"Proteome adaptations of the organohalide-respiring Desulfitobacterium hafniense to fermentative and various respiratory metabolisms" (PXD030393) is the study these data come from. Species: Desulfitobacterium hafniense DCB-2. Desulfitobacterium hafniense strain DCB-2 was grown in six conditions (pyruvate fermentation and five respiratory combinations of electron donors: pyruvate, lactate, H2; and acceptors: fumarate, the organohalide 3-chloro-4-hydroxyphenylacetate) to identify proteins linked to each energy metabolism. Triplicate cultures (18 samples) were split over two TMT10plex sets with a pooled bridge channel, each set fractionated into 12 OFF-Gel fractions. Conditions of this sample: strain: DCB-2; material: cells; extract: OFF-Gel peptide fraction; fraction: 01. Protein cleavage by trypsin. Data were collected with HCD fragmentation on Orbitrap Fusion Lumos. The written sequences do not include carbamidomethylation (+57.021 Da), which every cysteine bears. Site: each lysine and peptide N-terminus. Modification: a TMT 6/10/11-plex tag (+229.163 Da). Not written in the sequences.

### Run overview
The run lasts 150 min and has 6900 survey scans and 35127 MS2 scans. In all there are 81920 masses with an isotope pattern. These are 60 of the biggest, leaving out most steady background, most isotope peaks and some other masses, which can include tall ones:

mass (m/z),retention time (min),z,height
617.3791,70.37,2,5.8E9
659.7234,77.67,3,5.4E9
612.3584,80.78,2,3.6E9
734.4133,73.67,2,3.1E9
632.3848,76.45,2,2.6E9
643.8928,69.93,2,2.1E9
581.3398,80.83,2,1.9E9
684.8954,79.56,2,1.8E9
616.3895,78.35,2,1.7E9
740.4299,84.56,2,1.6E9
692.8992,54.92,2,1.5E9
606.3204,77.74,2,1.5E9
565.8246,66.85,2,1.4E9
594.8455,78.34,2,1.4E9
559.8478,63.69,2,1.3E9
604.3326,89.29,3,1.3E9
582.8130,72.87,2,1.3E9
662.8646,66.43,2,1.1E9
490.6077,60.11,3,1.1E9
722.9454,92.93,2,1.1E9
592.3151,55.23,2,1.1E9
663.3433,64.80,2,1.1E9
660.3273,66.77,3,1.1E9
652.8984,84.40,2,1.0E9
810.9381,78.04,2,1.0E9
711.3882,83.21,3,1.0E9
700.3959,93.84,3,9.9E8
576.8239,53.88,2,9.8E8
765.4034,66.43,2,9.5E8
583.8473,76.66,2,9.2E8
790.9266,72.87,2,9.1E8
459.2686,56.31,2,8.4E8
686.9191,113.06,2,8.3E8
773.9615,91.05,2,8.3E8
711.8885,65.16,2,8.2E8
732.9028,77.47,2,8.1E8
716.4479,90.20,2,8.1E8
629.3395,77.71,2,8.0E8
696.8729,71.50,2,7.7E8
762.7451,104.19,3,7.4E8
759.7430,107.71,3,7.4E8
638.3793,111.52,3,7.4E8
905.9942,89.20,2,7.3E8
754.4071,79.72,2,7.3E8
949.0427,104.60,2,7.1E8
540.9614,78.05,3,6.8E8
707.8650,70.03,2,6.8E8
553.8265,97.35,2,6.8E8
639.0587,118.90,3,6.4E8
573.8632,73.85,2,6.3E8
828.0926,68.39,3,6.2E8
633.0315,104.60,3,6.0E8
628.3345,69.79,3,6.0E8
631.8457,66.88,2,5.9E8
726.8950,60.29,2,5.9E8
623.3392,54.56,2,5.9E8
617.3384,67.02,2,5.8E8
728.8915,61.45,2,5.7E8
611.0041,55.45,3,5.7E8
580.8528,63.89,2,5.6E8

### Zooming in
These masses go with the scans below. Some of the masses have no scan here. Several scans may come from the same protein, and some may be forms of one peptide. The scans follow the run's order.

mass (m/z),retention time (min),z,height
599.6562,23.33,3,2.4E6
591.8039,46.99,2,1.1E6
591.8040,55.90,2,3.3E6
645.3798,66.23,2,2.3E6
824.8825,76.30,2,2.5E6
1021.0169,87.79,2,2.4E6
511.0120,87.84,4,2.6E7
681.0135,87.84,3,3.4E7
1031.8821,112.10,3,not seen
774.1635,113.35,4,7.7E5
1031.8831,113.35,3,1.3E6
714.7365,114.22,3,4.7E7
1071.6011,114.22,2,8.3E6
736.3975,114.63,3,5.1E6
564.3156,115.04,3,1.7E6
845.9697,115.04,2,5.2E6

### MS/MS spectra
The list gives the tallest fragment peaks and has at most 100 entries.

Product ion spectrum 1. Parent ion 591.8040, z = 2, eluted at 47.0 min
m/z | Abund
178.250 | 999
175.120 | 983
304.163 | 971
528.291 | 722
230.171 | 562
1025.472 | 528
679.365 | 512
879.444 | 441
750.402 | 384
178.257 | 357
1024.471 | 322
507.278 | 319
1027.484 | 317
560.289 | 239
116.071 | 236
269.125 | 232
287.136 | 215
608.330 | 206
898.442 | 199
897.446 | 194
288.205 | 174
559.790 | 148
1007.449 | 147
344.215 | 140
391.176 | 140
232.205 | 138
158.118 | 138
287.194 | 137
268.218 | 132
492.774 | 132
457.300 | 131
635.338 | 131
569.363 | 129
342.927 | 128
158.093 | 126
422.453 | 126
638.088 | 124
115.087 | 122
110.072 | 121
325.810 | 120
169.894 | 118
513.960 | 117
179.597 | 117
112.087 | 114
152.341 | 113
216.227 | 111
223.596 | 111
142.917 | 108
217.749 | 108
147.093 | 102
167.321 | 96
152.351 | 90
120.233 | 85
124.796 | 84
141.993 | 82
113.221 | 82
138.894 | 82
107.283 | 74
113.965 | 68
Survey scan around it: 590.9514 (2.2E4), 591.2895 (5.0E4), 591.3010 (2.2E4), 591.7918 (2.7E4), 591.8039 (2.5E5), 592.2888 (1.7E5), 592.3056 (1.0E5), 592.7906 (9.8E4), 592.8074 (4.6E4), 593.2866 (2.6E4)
First choice: GGYTAAEER (prob. 99%)
Protein: Methyl-accepting chemotaxis sensory transducer (Dhaf_4636, B8FXN6)
Peak identities:
| m/z | ion |
|---|---|
| 175.120 | y1 |
| 304.163 | y2 |
| 287.194 | b1 |
| 344.215 | b2 |
| 507.278 | b3 |
| 608.330 | b4 |
| 679.365 | b5 |
| 750.402 | b6 |
| 879.444 | b7 |
| 158.093 | y1-NH3 |
| 287.136 | y2-NH3 |
| 112.087 | Imm-R-NH3 |
| 230.171 | tag ion |

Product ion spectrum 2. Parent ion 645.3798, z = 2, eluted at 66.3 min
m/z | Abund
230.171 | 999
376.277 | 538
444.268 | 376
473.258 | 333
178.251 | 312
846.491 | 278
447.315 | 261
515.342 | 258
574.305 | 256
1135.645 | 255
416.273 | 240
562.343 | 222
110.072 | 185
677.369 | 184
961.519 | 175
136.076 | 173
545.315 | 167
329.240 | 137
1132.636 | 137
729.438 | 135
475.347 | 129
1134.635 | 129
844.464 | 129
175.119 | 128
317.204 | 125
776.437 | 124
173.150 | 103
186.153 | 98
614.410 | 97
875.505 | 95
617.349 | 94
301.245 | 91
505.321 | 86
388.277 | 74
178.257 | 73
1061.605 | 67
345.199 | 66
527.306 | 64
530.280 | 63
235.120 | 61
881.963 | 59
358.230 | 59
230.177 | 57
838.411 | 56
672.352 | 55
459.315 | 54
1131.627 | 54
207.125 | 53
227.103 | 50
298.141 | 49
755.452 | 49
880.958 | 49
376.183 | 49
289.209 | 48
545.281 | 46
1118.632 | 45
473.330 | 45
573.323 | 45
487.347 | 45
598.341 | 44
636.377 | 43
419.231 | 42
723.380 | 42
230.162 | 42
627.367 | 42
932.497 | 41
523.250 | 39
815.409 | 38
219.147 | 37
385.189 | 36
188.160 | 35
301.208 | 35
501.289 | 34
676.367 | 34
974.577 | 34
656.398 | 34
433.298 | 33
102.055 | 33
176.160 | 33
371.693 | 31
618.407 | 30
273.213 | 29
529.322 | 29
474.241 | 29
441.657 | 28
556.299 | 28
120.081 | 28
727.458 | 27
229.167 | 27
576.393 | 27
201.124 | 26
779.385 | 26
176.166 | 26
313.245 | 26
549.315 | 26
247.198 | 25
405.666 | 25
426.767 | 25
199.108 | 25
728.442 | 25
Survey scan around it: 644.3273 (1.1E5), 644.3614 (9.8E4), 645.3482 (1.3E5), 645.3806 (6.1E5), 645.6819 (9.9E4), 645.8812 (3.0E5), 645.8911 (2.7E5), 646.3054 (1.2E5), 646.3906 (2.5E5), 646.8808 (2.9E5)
First choice: VDGGNLEK (prob. 98%)
Protein: Uncharacterized protein (Dhaf_0245, B8G0P4)
Peak identities:
| m/z | ion |
|---|---|
| 376.277 | y1 |
| 505.321 | y2 |
| 618.407 | y3 |
| 846.491 | y6 |
| 961.519 | y7 |
| 329.240 | b1 |
| 444.268 | b2 |
| 501.289 | b3 |
| 672.352 | b5 |
| 301.245 | a1 |
| 416.273 | a2 |
| 636.377 | precursor-H2O++ |
| 102.055 | Imm-E |
| 230.171 | tag ion |

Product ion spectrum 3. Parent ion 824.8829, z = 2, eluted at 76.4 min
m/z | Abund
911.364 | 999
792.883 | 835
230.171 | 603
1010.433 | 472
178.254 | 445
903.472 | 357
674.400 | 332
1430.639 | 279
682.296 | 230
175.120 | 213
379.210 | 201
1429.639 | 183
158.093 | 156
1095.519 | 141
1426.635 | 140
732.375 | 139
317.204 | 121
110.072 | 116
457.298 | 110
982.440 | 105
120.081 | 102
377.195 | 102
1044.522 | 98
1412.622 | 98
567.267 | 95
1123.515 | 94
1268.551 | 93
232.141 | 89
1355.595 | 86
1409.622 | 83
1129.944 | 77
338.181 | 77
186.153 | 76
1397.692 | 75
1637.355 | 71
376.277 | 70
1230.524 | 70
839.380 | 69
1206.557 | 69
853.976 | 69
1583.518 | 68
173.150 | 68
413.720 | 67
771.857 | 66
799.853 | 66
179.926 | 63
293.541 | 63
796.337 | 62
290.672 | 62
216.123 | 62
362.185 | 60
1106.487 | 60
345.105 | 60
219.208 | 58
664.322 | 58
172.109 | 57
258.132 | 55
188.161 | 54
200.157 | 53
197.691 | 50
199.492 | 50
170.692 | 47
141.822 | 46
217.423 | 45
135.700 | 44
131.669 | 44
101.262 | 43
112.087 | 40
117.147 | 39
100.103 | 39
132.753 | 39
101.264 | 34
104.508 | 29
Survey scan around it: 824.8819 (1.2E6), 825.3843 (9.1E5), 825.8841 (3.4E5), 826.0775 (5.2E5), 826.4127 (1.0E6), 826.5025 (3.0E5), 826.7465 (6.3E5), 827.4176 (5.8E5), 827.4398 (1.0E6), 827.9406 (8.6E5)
First choice: SSM[Dioxidation]DNDVIM[Oxidation]FGR (prob. 90%)
Protein: Uncharacterized protein (Dhaf_0245, B8G0P4)
Peak identities:
| m/z | ion |
|---|---|
| 175.120 | y1 |
| 232.141 | y2 |
| 379.210 | y3 |
| 317.204 | b1 |
| 567.267 | b3 |
| 682.296 | b4 |
| 796.337 | b5 |
| 911.364 | b6 |
| 1010.433 | b7 |
| 1123.515 | b8 |
| 158.093 | y1-NH3 |
| 362.185 | y3-NH3 |
| 674.400 | y6-CH4SO |
| 903.472 | y8-CH4SO |
| 1106.487 | b8-NH3 |
| 1206.557 | b9-CH4SO |
| 982.440 | a7 |
| 1095.519 | a8 |
| 792.883 | precursor-CH4SO++ |
| 345.105 | internal-DND |
| 112.087 | Imm-R-NH3 |
| 120.081 | Imm-F |
| 230.171 | tag ion |

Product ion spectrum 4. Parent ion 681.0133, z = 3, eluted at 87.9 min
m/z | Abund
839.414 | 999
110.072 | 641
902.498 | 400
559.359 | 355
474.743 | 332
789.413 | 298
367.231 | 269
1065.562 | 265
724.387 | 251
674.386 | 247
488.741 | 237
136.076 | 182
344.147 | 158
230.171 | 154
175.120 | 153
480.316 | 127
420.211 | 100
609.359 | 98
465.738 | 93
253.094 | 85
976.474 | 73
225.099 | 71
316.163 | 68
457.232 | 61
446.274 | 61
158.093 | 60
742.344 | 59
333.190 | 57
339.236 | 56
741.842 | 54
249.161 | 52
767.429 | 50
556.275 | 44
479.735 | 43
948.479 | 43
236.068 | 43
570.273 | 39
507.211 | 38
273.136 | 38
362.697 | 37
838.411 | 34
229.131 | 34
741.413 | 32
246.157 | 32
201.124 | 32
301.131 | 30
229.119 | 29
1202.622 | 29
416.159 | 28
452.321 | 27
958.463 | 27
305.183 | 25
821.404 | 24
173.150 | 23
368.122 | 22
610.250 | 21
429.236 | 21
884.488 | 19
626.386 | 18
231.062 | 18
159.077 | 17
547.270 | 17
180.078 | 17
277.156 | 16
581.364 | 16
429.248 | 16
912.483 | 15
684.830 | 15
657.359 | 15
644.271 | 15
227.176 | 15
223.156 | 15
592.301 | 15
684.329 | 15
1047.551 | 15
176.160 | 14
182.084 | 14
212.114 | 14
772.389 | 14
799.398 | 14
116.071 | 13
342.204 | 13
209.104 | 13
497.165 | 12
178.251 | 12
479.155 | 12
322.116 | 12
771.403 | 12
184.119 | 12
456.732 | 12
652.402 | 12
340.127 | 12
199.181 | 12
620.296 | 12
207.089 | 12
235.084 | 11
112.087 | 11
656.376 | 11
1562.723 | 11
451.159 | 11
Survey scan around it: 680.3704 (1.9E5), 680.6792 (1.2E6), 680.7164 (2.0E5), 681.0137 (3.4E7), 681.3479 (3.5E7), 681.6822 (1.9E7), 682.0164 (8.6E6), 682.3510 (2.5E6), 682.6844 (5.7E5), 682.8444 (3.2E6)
First choice: HIEDDHYIDDLLSAR (prob. 99%)
Protein: Uncharacterized protein (Dhaf_0245, B8G0P4)
Peak identities:
| m/z | ion |
|---|---|
| 175.120 | y1 |
| 246.157 | y2 |
| 333.190 | y3 |
| 446.274 | y4 |
| 559.359 | y5 |
| 674.386 | y6 |
| 789.413 | y7 |
| 902.498 | y8 |
| 1065.562 | y9 |
| 1202.622 | y10 |
| 367.231 | b1 |
| 184.119 | b1++ |
| 480.316 | b2 |
| 609.359 | b3 |
| 305.183 | b3++ |
| 724.387 | b4 |
| 362.697 | b4++ |
| 839.414 | b5 |
| 420.211 | b5++ |
| 976.474 | b6 |
| 488.741 | b6++ |
| 570.273 | b7++ |
| 684.329 | b9++ |
| 741.842 | b10++ |
| 158.093 | y1-NH3 |
| 229.131 | y2-NH3 |
| 316.163 | y3-NH3 |
| 429.248 | y4-NH3 |
| 656.376 | y6-H2O |
| 657.359 | y6-NH3 |
| 771.403 | y7-H2O |
| 772.389 | y7-NH3 |
| 884.488 | y8-H2O |
| 1047.551 | y9-H2O |
| 821.404 | b5-H2O |
| 958.463 | b6-H2O |
| 479.735 | b6-H2O++ |
| 339.236 | a1 |
| 452.321 | a2 |
| 581.364 | a3 |
| 948.479 | a6 |
| 159.077 | internal-SA |
| 199.181 | internal-LL-CO |
| 201.124 | internal-LS |
| 225.099 | internal-DH-CO |
| 227.176 | internal-LL |
| 229.119 | internal-ID |
| 231.062 | internal-DD |
| 249.161 | internal-YI-CO |
| 253.094 | internal-DH |
| 273.136 | internal-HY-CO |
| 277.156 | internal-YI |
| 301.131 | internal-HY |
| 342.204 | internal-DLL |
| 344.147 | internal-IDD |
| 368.122 | internal-DDH |
| 416.159 | internal-DHY |
| 429.236 | internal-DLLS |
| 457.232 | internal-IDDL |
| 497.165 | internal-EDDH |
| 507.211 | internal-YIDD |
| 110.072 | Imm-H |
| 112.087 | Imm-R-NH3 |
| 136.076 | Imm-Y |
| 230.171 | tag ion |
| 684.830 | b9++ M+1 |
| 742.344 | b10++ M+1 |

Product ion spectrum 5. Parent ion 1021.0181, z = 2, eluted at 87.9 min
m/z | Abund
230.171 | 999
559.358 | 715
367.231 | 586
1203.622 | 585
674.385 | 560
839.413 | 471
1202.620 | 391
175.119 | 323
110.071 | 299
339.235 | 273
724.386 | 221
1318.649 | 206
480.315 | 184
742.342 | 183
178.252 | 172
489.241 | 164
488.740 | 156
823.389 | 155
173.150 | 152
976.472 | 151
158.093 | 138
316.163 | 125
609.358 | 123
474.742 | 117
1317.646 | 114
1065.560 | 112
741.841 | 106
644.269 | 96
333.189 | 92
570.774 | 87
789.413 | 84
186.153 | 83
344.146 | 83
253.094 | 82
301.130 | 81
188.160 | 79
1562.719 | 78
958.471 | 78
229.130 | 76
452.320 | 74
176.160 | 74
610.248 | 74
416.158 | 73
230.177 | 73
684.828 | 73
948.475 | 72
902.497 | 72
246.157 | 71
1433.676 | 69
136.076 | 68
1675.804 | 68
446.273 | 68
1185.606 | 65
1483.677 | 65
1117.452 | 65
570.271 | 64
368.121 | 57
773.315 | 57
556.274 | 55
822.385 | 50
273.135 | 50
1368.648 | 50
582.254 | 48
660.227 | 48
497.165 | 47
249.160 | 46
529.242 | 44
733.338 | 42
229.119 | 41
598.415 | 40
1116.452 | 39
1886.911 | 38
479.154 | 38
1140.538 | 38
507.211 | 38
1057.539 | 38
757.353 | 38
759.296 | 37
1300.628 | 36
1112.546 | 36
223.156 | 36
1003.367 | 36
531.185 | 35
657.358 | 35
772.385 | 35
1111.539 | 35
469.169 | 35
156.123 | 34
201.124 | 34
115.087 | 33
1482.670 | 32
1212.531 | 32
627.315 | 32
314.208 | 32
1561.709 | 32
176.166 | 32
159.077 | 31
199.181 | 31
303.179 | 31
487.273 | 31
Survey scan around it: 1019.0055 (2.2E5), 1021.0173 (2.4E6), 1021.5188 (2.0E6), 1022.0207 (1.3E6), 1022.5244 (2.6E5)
Same neutral mass as scan 4, at another charge and at about the same time. Recurring here: scan 4's y3, y4, y5, y6, y7, y8, y9 and y10.
First choice: HIEDDHYIDDLLSAR (prob. 99%)
Protein: Uncharacterized protein (Dhaf_0245, B8G0P4)
Peak identities:
| m/z | ion |
|---|---|
| 175.119 | y1 |
| 246.157 | y2 |
| 333.189 | y3 |
| 446.273 | y4 |
| 559.358 | y5 |
| 674.385 | y6 |
| 789.413 | y7 |
| 902.497 | y8 |
| 1065.560 | y9 |
| 1202.620 | y10 |
| 1317.646 | y11 |
| 1561.709 | y13 |
| 367.231 | b1 |
| 480.315 | b2 |
| 609.358 | b3 |
| 724.386 | b4 |
| 839.413 | b5 |
| 976.472 | b6 |
| 570.271 | b7++ |
| 1482.670 | b10 |
| 741.841 | b10++ |
| 158.093 | y1-NH3 |
| 229.130 | y2-NH3 |
| 316.163 | y3-NH3 |
| 657.358 | y6-NH3 |
| 772.385 | y7-NH3 |
| 1300.628 | y11-NH3 |
| 339.235 | a1 |
| 452.320 | a2 |
| 948.475 | a6 |
| 159.077 | internal-SA |
| 201.124 | internal-LS |
| 229.119 | internal-ID |
| 253.094 | internal-DH |
| 273.135 | internal-HY-CO |
| 301.130 | internal-HY |
| 314.208 | internal-LLS |
| 344.146 | internal-IDD |
| 368.121 | internal-DDH |
| 416.158 | internal-DHY |
| 497.165 | internal-EDDH |
| 507.211 | internal-YIDD |
| 529.242 | internal-DHYI |
| 531.185 | internal-DDHY |
| 110.071 | Imm-H |
| 136.076 | Imm-Y |
| 230.171 | tag ion |
| 570.774 | b7++ M+1 |
| 742.342 | b10++ M+1 |

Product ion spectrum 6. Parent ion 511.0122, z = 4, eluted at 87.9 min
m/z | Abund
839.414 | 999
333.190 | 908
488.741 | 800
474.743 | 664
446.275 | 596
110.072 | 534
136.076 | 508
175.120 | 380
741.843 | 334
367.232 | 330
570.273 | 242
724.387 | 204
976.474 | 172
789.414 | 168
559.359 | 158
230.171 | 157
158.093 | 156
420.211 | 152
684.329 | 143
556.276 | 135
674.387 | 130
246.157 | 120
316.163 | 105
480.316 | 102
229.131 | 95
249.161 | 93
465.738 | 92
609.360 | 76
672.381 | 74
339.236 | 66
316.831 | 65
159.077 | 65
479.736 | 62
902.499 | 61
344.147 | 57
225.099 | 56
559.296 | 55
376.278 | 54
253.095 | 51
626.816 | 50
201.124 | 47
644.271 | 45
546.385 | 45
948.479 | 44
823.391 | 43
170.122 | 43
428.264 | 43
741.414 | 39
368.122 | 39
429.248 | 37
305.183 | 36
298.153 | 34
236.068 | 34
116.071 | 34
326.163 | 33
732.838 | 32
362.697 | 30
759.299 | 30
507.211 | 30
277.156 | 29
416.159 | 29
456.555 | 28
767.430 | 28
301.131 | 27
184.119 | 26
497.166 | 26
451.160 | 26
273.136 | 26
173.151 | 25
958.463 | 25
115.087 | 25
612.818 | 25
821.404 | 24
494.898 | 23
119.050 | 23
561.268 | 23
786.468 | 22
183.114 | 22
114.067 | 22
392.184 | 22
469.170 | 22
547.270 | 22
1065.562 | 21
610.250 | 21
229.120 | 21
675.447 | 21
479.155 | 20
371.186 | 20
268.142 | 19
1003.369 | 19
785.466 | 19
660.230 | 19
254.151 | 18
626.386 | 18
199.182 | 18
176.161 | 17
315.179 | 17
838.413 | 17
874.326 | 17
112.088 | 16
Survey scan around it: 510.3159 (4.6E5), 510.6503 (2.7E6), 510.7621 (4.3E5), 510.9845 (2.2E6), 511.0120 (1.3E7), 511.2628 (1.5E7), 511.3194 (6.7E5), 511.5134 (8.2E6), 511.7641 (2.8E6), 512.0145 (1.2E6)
Same neutral mass as scan 4, in a different charge state and at about the same time. The peaks in common include scan 4's y2, y3, y4, y5, y6, y7, y8 and y9.
First choice: HIEDDHYIDDLLSAR (prob. 99%)
Protein: Uncharacterized protein (Dhaf_0245, B8G0P4)
Peak identities:
| m/z | ion |
|---|---|
| 175.120 | y1 |
| 246.157 | y2 |
| 333.190 | y3 |
| 446.275 | y4 |
| 559.359 | y5 |
| 674.387 | y6 |
| 789.414 | y7 |
| 902.499 | y8 |
| 1065.562 | y9 |
| 367.232 | b1 |
| 184.119 | b1++ |
| 480.316 | b2 |
| 609.360 | b3 |
| 305.183 | b3++ |
| 724.387 | b4 |
| 362.697 | b4++ |
| 839.414 | b5 |
| 420.211 | b5++ |
| 976.474 | b6 |
| 488.741 | b6++ |
| 326.163 | b6+++ |
| 570.273 | b7++ |
| 626.816 | b8++ |
| 684.329 | b9++ |
| 456.555 | b9+++ |
| 741.843 | b10++ |
| 494.898 | b10+++ |
| 158.093 | y1-NH3 |
| 229.131 | y2-NH3 |
| 315.179 | y3-H2O |
| 316.163 | y3-NH3 |
| 428.264 | y4-H2O |
| 429.248 | y4-NH3 |
| 821.404 | b5-H2O |
| 958.463 | b6-H2O |
| 479.736 | b6-H2O++ |
| 561.268 | b7-H2O++ |
| 732.838 | b10-H2O++ |
| 339.236 | a1 |
| 948.479 | a6 |
| 159.077 | internal-SA |
| 183.114 | internal-LS-H2O |
| 201.124 | internal-LS |
| 225.099 | internal-DH-CO |
| 229.120 | internal-ID |
| 249.161 | internal-YI-CO |
| 253.095 | internal-DH |
| 273.136 | internal-HY-CO |
| 277.156 | internal-YI |
| 301.131 | internal-HY |
| 344.147 | internal-IDD |
| 368.122 | internal-DDH |
| 392.184 | internal-YID |
| 416.159 | internal-DHY |
| 497.166 | internal-EDDH |
| 507.211 | internal-YIDD |
| 110.072 | Imm-H |
| 112.088 | Imm-R-NH3 |
| 136.076 | Imm-Y |
| 230.171 | tag ion |

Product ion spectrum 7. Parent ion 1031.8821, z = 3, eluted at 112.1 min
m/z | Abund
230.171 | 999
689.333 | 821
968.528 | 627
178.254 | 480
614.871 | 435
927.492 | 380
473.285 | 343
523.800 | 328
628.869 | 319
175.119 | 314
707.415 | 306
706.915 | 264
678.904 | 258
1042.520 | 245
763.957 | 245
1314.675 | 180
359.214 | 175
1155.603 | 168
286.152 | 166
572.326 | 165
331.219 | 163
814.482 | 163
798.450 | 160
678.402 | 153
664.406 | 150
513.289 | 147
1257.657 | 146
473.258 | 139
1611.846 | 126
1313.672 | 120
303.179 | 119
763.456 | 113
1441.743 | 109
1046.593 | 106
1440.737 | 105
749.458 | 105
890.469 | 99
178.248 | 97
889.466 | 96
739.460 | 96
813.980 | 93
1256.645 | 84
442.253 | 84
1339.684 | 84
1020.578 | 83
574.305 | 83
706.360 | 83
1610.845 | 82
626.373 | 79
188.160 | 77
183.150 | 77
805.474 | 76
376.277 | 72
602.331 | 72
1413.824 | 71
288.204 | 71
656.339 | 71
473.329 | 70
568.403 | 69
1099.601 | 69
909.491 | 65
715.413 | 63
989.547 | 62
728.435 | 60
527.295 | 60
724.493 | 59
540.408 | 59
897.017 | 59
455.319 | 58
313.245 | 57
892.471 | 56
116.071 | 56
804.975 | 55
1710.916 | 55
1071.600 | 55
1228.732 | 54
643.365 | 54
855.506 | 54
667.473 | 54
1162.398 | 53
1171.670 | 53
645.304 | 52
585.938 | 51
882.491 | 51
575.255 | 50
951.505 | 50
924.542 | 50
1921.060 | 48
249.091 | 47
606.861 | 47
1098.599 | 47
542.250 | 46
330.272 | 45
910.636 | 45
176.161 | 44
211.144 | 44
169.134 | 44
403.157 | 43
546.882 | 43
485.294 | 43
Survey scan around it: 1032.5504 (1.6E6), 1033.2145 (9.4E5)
First choice: ENTDKPIVGLTM[Oxidation]TIDEM[Oxidation]LEAVQR (prob. 99%)
Protein: Methyl-accepting chemotaxis sensory transducer (Dhaf_4636, B8FXN6)
Peak identities:
| m/z | ion |
|---|---|
| 175.119 | y1 |
| 303.179 | y2 |
| 473.285 | y4 |
| 602.331 | y5 |
| 715.413 | y6 |
| 359.214 | b1 |
| 473.258 | b2 |
| 574.305 | b3 |
| 689.333 | b4 |
| 1046.593 | b5 |
| 523.800 | b5++ |
| 572.326 | b6++ |
| 628.869 | b7++ |
| 678.402 | b8++ |
| 706.915 | b9++ |
| 763.456 | b10++ |
| 813.980 | b11++ |
| 286.152 | y2-NH3 |
| 798.450 | y7-CH4SO |
| 927.492 | y8-CH4SO |
| 1042.520 | y9-CH4SO |
| 1155.603 | y10-CH4SO |
| 1256.645 | y11-CH4SO |
| 804.975 | b11-H2O++ |
| 805.474 | b11-NH3++ |
| 331.219 | a1 |
| 568.403 | internal-KPI |
| 667.473 | internal-KPIV |
| 230.171 | tag ion |
| 707.415 | b9++ M+1 |
| 814.482 | b11++ M+1 |

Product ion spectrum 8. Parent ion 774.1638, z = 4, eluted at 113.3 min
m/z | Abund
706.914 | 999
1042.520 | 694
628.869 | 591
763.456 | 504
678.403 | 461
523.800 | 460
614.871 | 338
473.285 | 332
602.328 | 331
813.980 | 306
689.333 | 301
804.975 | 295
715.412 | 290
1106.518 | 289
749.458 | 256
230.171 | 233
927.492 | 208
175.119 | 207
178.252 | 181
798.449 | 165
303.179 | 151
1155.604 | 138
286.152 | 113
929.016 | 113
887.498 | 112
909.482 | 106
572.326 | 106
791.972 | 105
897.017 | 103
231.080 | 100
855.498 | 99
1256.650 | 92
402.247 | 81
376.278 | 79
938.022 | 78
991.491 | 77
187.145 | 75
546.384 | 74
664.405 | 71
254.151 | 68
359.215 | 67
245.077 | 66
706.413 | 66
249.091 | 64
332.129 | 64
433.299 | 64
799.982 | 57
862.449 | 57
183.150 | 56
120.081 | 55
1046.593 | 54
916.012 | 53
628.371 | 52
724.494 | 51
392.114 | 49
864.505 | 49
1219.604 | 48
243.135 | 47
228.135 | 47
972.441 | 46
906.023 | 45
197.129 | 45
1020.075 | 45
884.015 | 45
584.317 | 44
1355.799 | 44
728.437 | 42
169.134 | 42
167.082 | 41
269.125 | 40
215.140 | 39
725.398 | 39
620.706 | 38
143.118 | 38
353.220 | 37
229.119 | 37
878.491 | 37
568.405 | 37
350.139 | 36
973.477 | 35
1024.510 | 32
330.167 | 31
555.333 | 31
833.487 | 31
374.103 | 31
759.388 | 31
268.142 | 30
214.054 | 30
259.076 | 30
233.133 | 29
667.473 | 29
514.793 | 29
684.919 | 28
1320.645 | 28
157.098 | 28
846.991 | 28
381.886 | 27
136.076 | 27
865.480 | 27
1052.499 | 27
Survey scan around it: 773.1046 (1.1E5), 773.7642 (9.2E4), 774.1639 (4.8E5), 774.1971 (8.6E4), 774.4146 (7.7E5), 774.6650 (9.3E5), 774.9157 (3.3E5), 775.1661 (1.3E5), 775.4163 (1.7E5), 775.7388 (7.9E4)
Same neutral mass as scan 7, in a different charge state. The peaks in common include that scan's b9++, b10++, b11++, y1, y2, y4, y5 and y6.
First choice: ENTDKPIVGLTM[Oxidation]TIDEM[Oxidation]LEAVQR (prob. 99%)
Protein: Methyl-accepting chemotaxis sensory transducer (Dhaf_4636, B8FXN6)
Peak identities:
| m/z | ion |
|---|---|
| 175.119 | y1 |
| 303.179 | y2 |
| 402.247 | y3 |
| 473.285 | y4 |
| 602.328 | y5 |
| 715.412 | y6 |
| 862.449 | y7 |
| 991.491 | y8 |
| 1106.518 | y9 |
| 1219.604 | y10 |
| 1320.645 | y11 |
| 359.215 | b1 |
| 689.333 | b4 |
| 1046.593 | b5 |
| 523.800 | b5++ |
| 572.326 | b6++ |
| 628.869 | b7++ |
| 1355.799 | b8 |
| 678.403 | b8++ |
| 706.914 | b9++ |
| 763.456 | b10++ |
| 813.980 | b11++ |
| 887.498 | b12++ |
| 938.022 | b13++ |
| 286.152 | y2-NH3 |
| 584.317 | y5-H2O |
| 798.449 | y7-CH4SO |
| 927.492 | y8-CH4SO |
| 973.477 | y8-H2O |
| 1042.520 | y9-CH4SO |
| 1155.604 | y10-CH4SO |
| 1256.650 | y11-CH4SO |
| 514.793 | b5-H2O++ |
| 804.975 | b11-H2O++ |
| 878.491 | b12-H2O++ |
| 929.016 | b13-H2O++ |
| 157.098 | internal-VG |
| 187.145 | internal-LT-CO |
| 197.129 | internal-LT-H2O |
| 215.140 | internal-LT |
| 228.135 | internal-VQ |
| 229.119 | internal-ID |
| 231.080 | internal-TM[Oxidation]-H2O |
| 243.135 | internal-LE |
| 245.077 | internal-DE |
| 249.091 | internal-TM[Oxidation] |
| 330.167 | internal-TID |
| 332.129 | internal-TM[Oxidation]T-H2O |
| 350.139 | internal-TM[Oxidation]T |
| 374.103 | internal-DEM[Oxidation]-H2O |
| 392.114 | internal-DEM[Oxidation] |
| 568.405 | internal-KPI |
| 667.473 | internal-KPIV |
| 230.171 | tag ion |

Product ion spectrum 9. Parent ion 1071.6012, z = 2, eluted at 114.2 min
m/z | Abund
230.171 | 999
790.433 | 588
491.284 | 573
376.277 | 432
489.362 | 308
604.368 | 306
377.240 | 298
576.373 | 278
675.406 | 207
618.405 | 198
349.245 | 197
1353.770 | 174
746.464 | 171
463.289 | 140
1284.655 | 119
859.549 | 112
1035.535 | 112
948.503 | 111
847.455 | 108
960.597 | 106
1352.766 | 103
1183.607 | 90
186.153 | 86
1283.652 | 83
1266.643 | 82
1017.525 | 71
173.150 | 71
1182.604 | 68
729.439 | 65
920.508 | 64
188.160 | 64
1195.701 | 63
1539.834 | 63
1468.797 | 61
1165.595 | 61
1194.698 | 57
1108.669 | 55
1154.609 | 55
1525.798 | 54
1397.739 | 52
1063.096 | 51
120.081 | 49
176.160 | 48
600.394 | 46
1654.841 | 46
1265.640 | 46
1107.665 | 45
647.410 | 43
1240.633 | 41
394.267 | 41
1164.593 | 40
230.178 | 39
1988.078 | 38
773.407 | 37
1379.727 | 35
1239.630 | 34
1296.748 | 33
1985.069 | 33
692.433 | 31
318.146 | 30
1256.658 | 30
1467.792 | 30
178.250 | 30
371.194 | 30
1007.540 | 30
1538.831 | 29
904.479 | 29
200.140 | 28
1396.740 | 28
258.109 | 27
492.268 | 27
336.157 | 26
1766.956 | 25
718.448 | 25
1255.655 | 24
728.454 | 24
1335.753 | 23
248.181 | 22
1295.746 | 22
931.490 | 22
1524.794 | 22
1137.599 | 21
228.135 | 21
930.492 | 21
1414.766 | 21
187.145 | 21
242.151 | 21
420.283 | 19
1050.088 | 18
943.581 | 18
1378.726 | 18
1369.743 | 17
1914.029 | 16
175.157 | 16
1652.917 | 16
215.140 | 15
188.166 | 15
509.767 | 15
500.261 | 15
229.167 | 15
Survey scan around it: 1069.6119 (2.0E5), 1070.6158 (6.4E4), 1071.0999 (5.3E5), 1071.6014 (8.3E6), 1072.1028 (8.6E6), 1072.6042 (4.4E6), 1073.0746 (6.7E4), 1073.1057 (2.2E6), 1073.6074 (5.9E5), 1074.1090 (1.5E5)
First choice: FNLADGTSFTLQELK (prob. 99%)
Protein: Uncharacterized protein (Dhaf_0245, B8G0P4)
Peak identities:
| m/z | ion |
|---|---|
| 376.277 | y1 |
| 489.362 | y2 |
| 618.405 | y3 |
| 746.464 | y4 |
| 859.549 | y5 |
| 960.597 | y6 |
| 1107.665 | y7 |
| 1194.698 | y8 |
| 1295.746 | y9 |
| 1352.766 | y10 |
| 1467.792 | y11 |
| 1538.831 | y12 |
| 377.240 | b1 |
| 491.284 | b2 |
| 604.368 | b3 |
| 675.406 | b4 |
| 790.433 | b5 |
| 847.455 | b6 |
| 948.503 | b7 |
| 1035.535 | b8 |
| 1182.604 | b9 |
| 1283.652 | b10 |
| 1396.740 | b11 |
| 1524.794 | b12 |
| 600.394 | y3-H2O |
| 728.454 | y4-H2O |
| 729.439 | y4-NH3 |
| 1335.753 | y10-NH3 |
| 773.407 | b5-NH3 |
| 930.492 | b7-H2O |
| 1017.525 | b8-H2O |
| 1164.593 | b9-H2O |
| 1265.640 | b10-H2O |
| 1378.726 | b11-H2O |
| 349.245 | a1 |
| 463.289 | a2 |
| 576.373 | a3 |
| 647.410 | a4 |
| 920.508 | a7 |
| 1007.540 | a8 |
| 1154.609 | a9 |
| 1255.655 | a10 |
| 1063.096 | precursor-NH3++ |
| 187.145 | internal-TL-CO |
| 200.140 | internal-NL-CO |
| 215.140 | internal-TL |
| 228.135 | internal-NL |
| 242.151 | internal-LQ |
| 258.109 | internal-QE |
| 318.146 | internal-TSF-H2O |
| 336.157 | internal-TSF |
| 371.194 | internal-LQE |
| 120.081 | Imm-F |
| 230.171 | tag ion |
| 931.490 | b7-H2O M+1 |
| 1108.669 | y7 M+1 |
| 1183.607 | b9 M+1 |
| 1195.701 | y8 M+1 |
| 1256.658 | a10 M+1 |
| 1284.655 | b10 M+1 |
| 1296.748 | y9 M+1 |

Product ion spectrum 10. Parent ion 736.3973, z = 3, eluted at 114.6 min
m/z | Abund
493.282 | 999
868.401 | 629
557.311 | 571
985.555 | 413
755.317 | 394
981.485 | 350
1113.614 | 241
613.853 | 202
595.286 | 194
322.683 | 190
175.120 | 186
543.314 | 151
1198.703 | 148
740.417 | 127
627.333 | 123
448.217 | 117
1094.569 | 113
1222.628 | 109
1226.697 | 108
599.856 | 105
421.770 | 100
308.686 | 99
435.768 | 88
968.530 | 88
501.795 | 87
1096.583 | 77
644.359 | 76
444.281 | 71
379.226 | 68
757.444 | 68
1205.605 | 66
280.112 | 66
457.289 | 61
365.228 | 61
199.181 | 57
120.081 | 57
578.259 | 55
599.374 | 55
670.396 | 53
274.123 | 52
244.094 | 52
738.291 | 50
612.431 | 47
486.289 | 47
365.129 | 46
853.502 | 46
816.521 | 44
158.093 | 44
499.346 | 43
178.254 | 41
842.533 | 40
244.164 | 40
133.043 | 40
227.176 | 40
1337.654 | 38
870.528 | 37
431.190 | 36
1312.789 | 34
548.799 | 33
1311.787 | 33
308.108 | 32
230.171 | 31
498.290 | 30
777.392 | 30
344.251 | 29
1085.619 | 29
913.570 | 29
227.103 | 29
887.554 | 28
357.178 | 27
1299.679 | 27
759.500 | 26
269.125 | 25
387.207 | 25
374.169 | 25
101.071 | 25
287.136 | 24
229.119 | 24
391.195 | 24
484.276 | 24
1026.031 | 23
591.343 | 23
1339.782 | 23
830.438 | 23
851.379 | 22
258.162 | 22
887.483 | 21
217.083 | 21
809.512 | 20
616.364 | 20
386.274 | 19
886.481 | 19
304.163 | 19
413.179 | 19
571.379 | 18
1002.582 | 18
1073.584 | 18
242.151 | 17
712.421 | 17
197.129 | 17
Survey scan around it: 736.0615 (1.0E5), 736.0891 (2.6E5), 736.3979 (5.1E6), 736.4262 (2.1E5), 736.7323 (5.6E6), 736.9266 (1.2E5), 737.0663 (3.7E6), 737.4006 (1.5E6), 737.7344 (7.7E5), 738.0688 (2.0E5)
First choice: REELLDQLILCFGSER (prob. 99%)
Protein: Uncharacterized protein (Dhaf_0245, B8G0P4)
Peak identities:
| m/z | ion |
|---|---|
| 175.120 | y1 |
| 304.163 | y2 |
| 391.195 | y3 |
| 448.217 | y4 |
| 595.286 | y5 |
| 755.317 | y6 |
| 868.401 | y7 |
| 981.485 | y8 |
| 1094.569 | y9 |
| 1222.628 | y10 |
| 1337.654 | y11 |
| 386.274 | b1 |
| 258.162 | b2++ |
| 644.359 | b3 |
| 322.683 | b3++ |
| 757.444 | b4 |
| 379.226 | b4++ |
| 870.528 | b5 |
| 435.768 | b5++ |
| 985.555 | b6 |
| 493.282 | b6++ |
| 1113.614 | b7 |
| 557.311 | b7++ |
| 1226.697 | b8 |
| 613.853 | b8++ |
| 1339.782 | b9 |
| 670.396 | b9++ |
| 158.093 | y1-NH3 |
| 287.136 | y2-NH3 |
| 374.169 | y3-NH3 |
| 431.190 | y4-NH3 |
| 578.259 | y5-NH3 |
| 738.291 | y6-NH3 |
| 851.379 | y7-NH3 |
| 1205.605 | y10-NH3 |
| 498.290 | b2-NH3 |
| 627.333 | b3-NH3 |
| 740.417 | b4-NH3 |
| 853.502 | b5-NH3 |
| 968.530 | b6-NH3 |
| 484.276 | b6-H2O++ |
| 1096.583 | b7-NH3 |
| 548.799 | b7-NH3++ |
| 616.364 | a3 |
| 842.533 | a5 |
| 1085.619 | a7 |
| 1198.703 | a8 |
| 1311.787 | a9 |
| 199.181 | internal-LL-CO |
| 217.083 | internal-SE |
| 227.176 | internal-LL |
| 229.119 | internal-LD |
| 242.151 | internal-QL |
| 244.094 | internal-DQ |
| 274.123 | internal-LC |
| 280.112 | internal-CF-CO |
| 308.108 | internal-CF |
| 357.178 | internal-LDQ |
| 365.129 | internal-CFG |
| 387.207 | internal-ILC |
| 101.071 | Imm-Q |
| 120.081 | Imm-F |
| 133.043 | Imm-C(cam) |
| 230.171 | tag ion |
| 1312.789 | a9 M+1 |
Likely co-fragmented peptide: AANIPLVPEVSPPQELFR (3+, m/z 736.09): b3 486.289, b4 599.374, b6 809.512, y7 886.481

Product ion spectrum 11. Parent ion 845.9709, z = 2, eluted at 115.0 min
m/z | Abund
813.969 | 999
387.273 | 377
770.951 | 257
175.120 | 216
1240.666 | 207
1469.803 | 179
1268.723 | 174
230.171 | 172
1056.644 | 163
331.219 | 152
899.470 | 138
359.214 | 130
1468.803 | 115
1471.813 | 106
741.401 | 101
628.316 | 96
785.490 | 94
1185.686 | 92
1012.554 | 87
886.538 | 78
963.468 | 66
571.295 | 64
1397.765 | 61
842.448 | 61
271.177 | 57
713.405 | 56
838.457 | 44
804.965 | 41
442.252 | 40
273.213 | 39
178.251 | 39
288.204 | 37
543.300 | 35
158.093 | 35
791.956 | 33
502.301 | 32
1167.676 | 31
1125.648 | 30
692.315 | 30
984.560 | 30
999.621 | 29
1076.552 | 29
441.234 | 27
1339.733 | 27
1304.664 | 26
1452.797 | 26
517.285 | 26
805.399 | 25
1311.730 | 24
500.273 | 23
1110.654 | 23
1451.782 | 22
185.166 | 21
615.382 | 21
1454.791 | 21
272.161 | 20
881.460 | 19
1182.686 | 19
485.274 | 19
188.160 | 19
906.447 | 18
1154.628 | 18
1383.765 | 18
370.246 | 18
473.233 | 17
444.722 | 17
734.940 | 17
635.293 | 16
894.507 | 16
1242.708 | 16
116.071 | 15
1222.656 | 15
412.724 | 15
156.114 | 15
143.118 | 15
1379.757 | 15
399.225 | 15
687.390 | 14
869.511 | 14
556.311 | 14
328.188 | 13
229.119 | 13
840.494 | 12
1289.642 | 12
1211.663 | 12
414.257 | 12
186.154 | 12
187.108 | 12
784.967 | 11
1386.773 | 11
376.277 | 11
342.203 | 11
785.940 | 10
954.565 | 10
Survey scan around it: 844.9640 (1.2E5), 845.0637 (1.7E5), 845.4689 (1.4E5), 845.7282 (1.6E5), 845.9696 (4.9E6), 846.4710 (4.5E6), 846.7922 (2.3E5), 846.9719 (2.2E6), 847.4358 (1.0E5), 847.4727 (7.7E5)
First choice: EM[Oxidation]EGITGILDVLR (prob. 99%)
Protein: Methyl-accepting chemotaxis sensory transducer (Dhaf_4636, B8FXN6)
Peak identities:
| m/z | ion |
|---|---|
| 175.120 | y1 |
| 288.204 | y2 |
| 387.273 | y3 |
| 502.301 | y4 |
| 615.382 | y5 |
| 785.490 | y7 |
| 886.538 | y8 |
| 999.621 | y9 |
| 1056.644 | y10 |
| 1185.686 | y11 |
| 359.214 | b1 |
| 635.293 | b3 |
| 692.315 | b4 |
| 805.399 | b5 |
| 906.447 | b6 |
| 963.468 | b7 |
| 1076.552 | b8 |
| 1304.664 | b10 |
| 158.093 | y1-NH3 |
| 271.177 | y2-NH3 |
| 370.246 | y3-NH3 |
| 485.274 | y4-NH3 |
| 869.511 | y8-NH3 |
| 1167.676 | y11-H2O |
| 1268.723 | y12-CH4SO |
| 442.252 | b2-CH4SO |
| 571.295 | b3-CH4SO |
| 628.316 | b4-CH4SO |
| 741.401 | b5-CH4SO |
| 842.448 | b6-CH4SO |
| 899.470 | b7-CH4SO |
| 1012.554 | b8-CH4SO |
| 1240.666 | b10-CH4SO |
| 1339.733 | b11-CH4SO |
| 331.219 | a1 |
| 813.969 | precursor-CH4SO++ |
| 272.161 | internal-GIT |
| 328.188 | internal-LDV |
| 342.203 | internal-ILD |
| 399.225 | internal-GILD |
| 230.171 | tag ion |

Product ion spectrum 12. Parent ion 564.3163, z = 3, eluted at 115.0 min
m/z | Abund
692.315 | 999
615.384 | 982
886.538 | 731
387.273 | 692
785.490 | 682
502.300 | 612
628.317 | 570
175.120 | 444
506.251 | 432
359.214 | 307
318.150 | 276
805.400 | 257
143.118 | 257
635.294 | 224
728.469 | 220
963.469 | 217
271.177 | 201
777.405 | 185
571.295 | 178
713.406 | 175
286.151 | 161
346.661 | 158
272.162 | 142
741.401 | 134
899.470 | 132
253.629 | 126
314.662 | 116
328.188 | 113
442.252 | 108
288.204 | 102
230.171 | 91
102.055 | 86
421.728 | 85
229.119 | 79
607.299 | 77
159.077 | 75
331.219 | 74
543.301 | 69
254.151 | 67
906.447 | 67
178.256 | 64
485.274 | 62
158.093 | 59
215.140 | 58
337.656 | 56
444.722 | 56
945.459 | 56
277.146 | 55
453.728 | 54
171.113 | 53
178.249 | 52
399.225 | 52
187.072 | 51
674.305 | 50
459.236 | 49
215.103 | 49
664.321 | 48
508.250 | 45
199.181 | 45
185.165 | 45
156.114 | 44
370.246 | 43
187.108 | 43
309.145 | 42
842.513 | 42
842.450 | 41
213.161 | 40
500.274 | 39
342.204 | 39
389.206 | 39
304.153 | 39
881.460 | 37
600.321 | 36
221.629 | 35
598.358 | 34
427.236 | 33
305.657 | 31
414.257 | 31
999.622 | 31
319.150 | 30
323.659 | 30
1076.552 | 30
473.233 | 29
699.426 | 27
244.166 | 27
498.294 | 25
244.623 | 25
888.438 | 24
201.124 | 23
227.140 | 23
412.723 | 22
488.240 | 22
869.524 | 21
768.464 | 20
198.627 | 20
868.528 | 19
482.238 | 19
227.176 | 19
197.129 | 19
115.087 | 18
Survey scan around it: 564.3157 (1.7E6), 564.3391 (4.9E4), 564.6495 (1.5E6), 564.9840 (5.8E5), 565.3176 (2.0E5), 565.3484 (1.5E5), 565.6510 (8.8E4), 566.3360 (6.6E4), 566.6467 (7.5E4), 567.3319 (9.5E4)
The same neutral mass as scan 11, in a different charge state and at about the same time. Recurring here: scan 11's y1, y2, y3, y4, y5, y7, y8 and y9.
First choice: EM[Oxidation]EGITGILDVLR (prob. 99%)
Protein: Methyl-accepting chemotaxis sensory transducer (Dhaf_4636, B8FXN6)
Peak identities:
| m/z | ion |
|---|---|
| 175.120 | y1 |
| 288.204 | y2 |
| 387.273 | y3 |
| 502.300 | y4 |
| 615.384 | y5 |
| 728.469 | y6 |
| 785.490 | y7 |
| 886.538 | y8 |
| 999.622 | y9 |
| 359.214 | b1 |
| 506.251 | b2 |
| 635.294 | b3 |
| 692.315 | b4 |
| 805.400 | b5 |
| 906.447 | b6 |
| 963.469 | b7 |
| 1076.552 | b8 |
| 158.093 | y1-NH3 |
| 271.177 | y2-NH3 |
| 370.246 | y3-NH3 |
| 485.274 | y4-NH3 |
| 598.358 | y5-NH3 |
| 768.464 | y7-NH3 |
| 868.528 | y8-H2O |
| 442.252 | b2-CH4SO |
| 488.240 | b2-H2O |
| 571.295 | b3-CH4SO |
| 628.317 | b4-CH4SO |
| 674.305 | b4-H2O |
| 741.401 | b5-CH4SO |
| 842.450 | b6-CH4SO |
| 888.438 | b6-H2O |
| 899.470 | b7-CH4SO |
| 945.459 | b7-H2O |
| 331.219 | a1 |
| 607.299 | a3 |
| 664.321 | a4 |
| 777.405 | a5 |
| 143.118 | internal-GI-CO |
| 159.077 | internal-TG |
| 171.113 | internal-GI |
| 185.165 | internal-VL-CO |
| 187.072 | internal-EG |
| 187.108 | internal-DV-CO |
| 197.129 | internal-IT-H2O |
| 199.181 | internal-IL-CO |
| 201.124 | internal-LD-CO |
| 213.161 | internal-VL |
| 215.103 | internal-DV |
| 215.140 | internal-IT |
| 227.176 | internal-IL |
| 229.119 | internal-LD |
| 254.151 | internal-GIT-H2O |
| 272.162 | internal-GIT |
| 328.188 | internal-LDV |
| 342.204 | internal-ILD |
| 399.225 | internal-GILD |
| 102.055 | Imm-E |
| 230.171 | tag ion |
| 869.524 | y8-H2O M+1 |

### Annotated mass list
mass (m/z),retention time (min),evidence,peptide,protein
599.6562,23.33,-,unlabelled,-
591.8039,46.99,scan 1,GGYTAAEER,Methyl-accepting chemotaxis sensory transducer (B8FXN6)
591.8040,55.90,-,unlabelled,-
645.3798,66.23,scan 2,VDGGNLEK,Uncharacterized protein (B8G0P4)
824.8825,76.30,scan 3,SSM[Dioxidation]DNDVIM[Oxidation]FGR,Uncharacterized protein (B8G0P4)
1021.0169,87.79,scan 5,HIEDDHYIDDLLSAR,Uncharacterized protein (B8G0P4)
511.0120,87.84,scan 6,HIEDDHYIDDLLSAR,Uncharacterized protein (B8G0P4)
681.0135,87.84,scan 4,HIEDDHYIDDLLSAR,Uncharacterized protein (B8G0P4)
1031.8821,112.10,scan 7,ENTDKPIVGLTM[Oxidation]TIDEM[Oxidation]LEAVQR,Methyl-accepting chemotaxis sensory transducer (B8FXN6)
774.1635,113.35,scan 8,ENTDKPIVGLTM[Oxidation]TIDEM[Oxidation]LEAVQR,Methyl-accepting chemotaxis sensory transducer (B8FXN6)
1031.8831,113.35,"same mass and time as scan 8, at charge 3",ENTDKPIVGLTM[Oxidation]TIDEM[Oxidation]LEAVQR,Methyl-accepting chemotaxis sensory transducer (B8FXN6)
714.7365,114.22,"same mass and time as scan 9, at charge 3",FNLADGTSFTLQELK,Uncharacterized protein (B8G0P4)
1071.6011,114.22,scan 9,FNLADGTSFTLQELK,Uncharacterized protein (B8G0P4)
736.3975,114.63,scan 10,REELLDQLILCFGSER,Uncharacterized protein (B8G0P4)
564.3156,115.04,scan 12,EM[Oxidation]EGITGILDVLR,Methyl-accepting chemotaxis sensory transducer (B8FXN6)
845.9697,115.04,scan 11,EM[Oxidation]EGITGILDVLR,Methyl-accepting chemotaxis sensory transducer (B8FXN6)

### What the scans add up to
- Scans 1, 7, 8, 11 and 12: 3 peptides of Methyl-accepting chemotaxis sensory transducer (Dhaf_4636, B8FXN6). These scans cover residues 63-85, 148-156 and 243-255 of its 356 residues.
- Scans 2, 3, 4, 5, 6, 9 and 10: 5 peptides of Uncharacterized protein (Dhaf_0245, B8G0P4). These scans cover residues 62-81 and 99-144 of its 149 residues.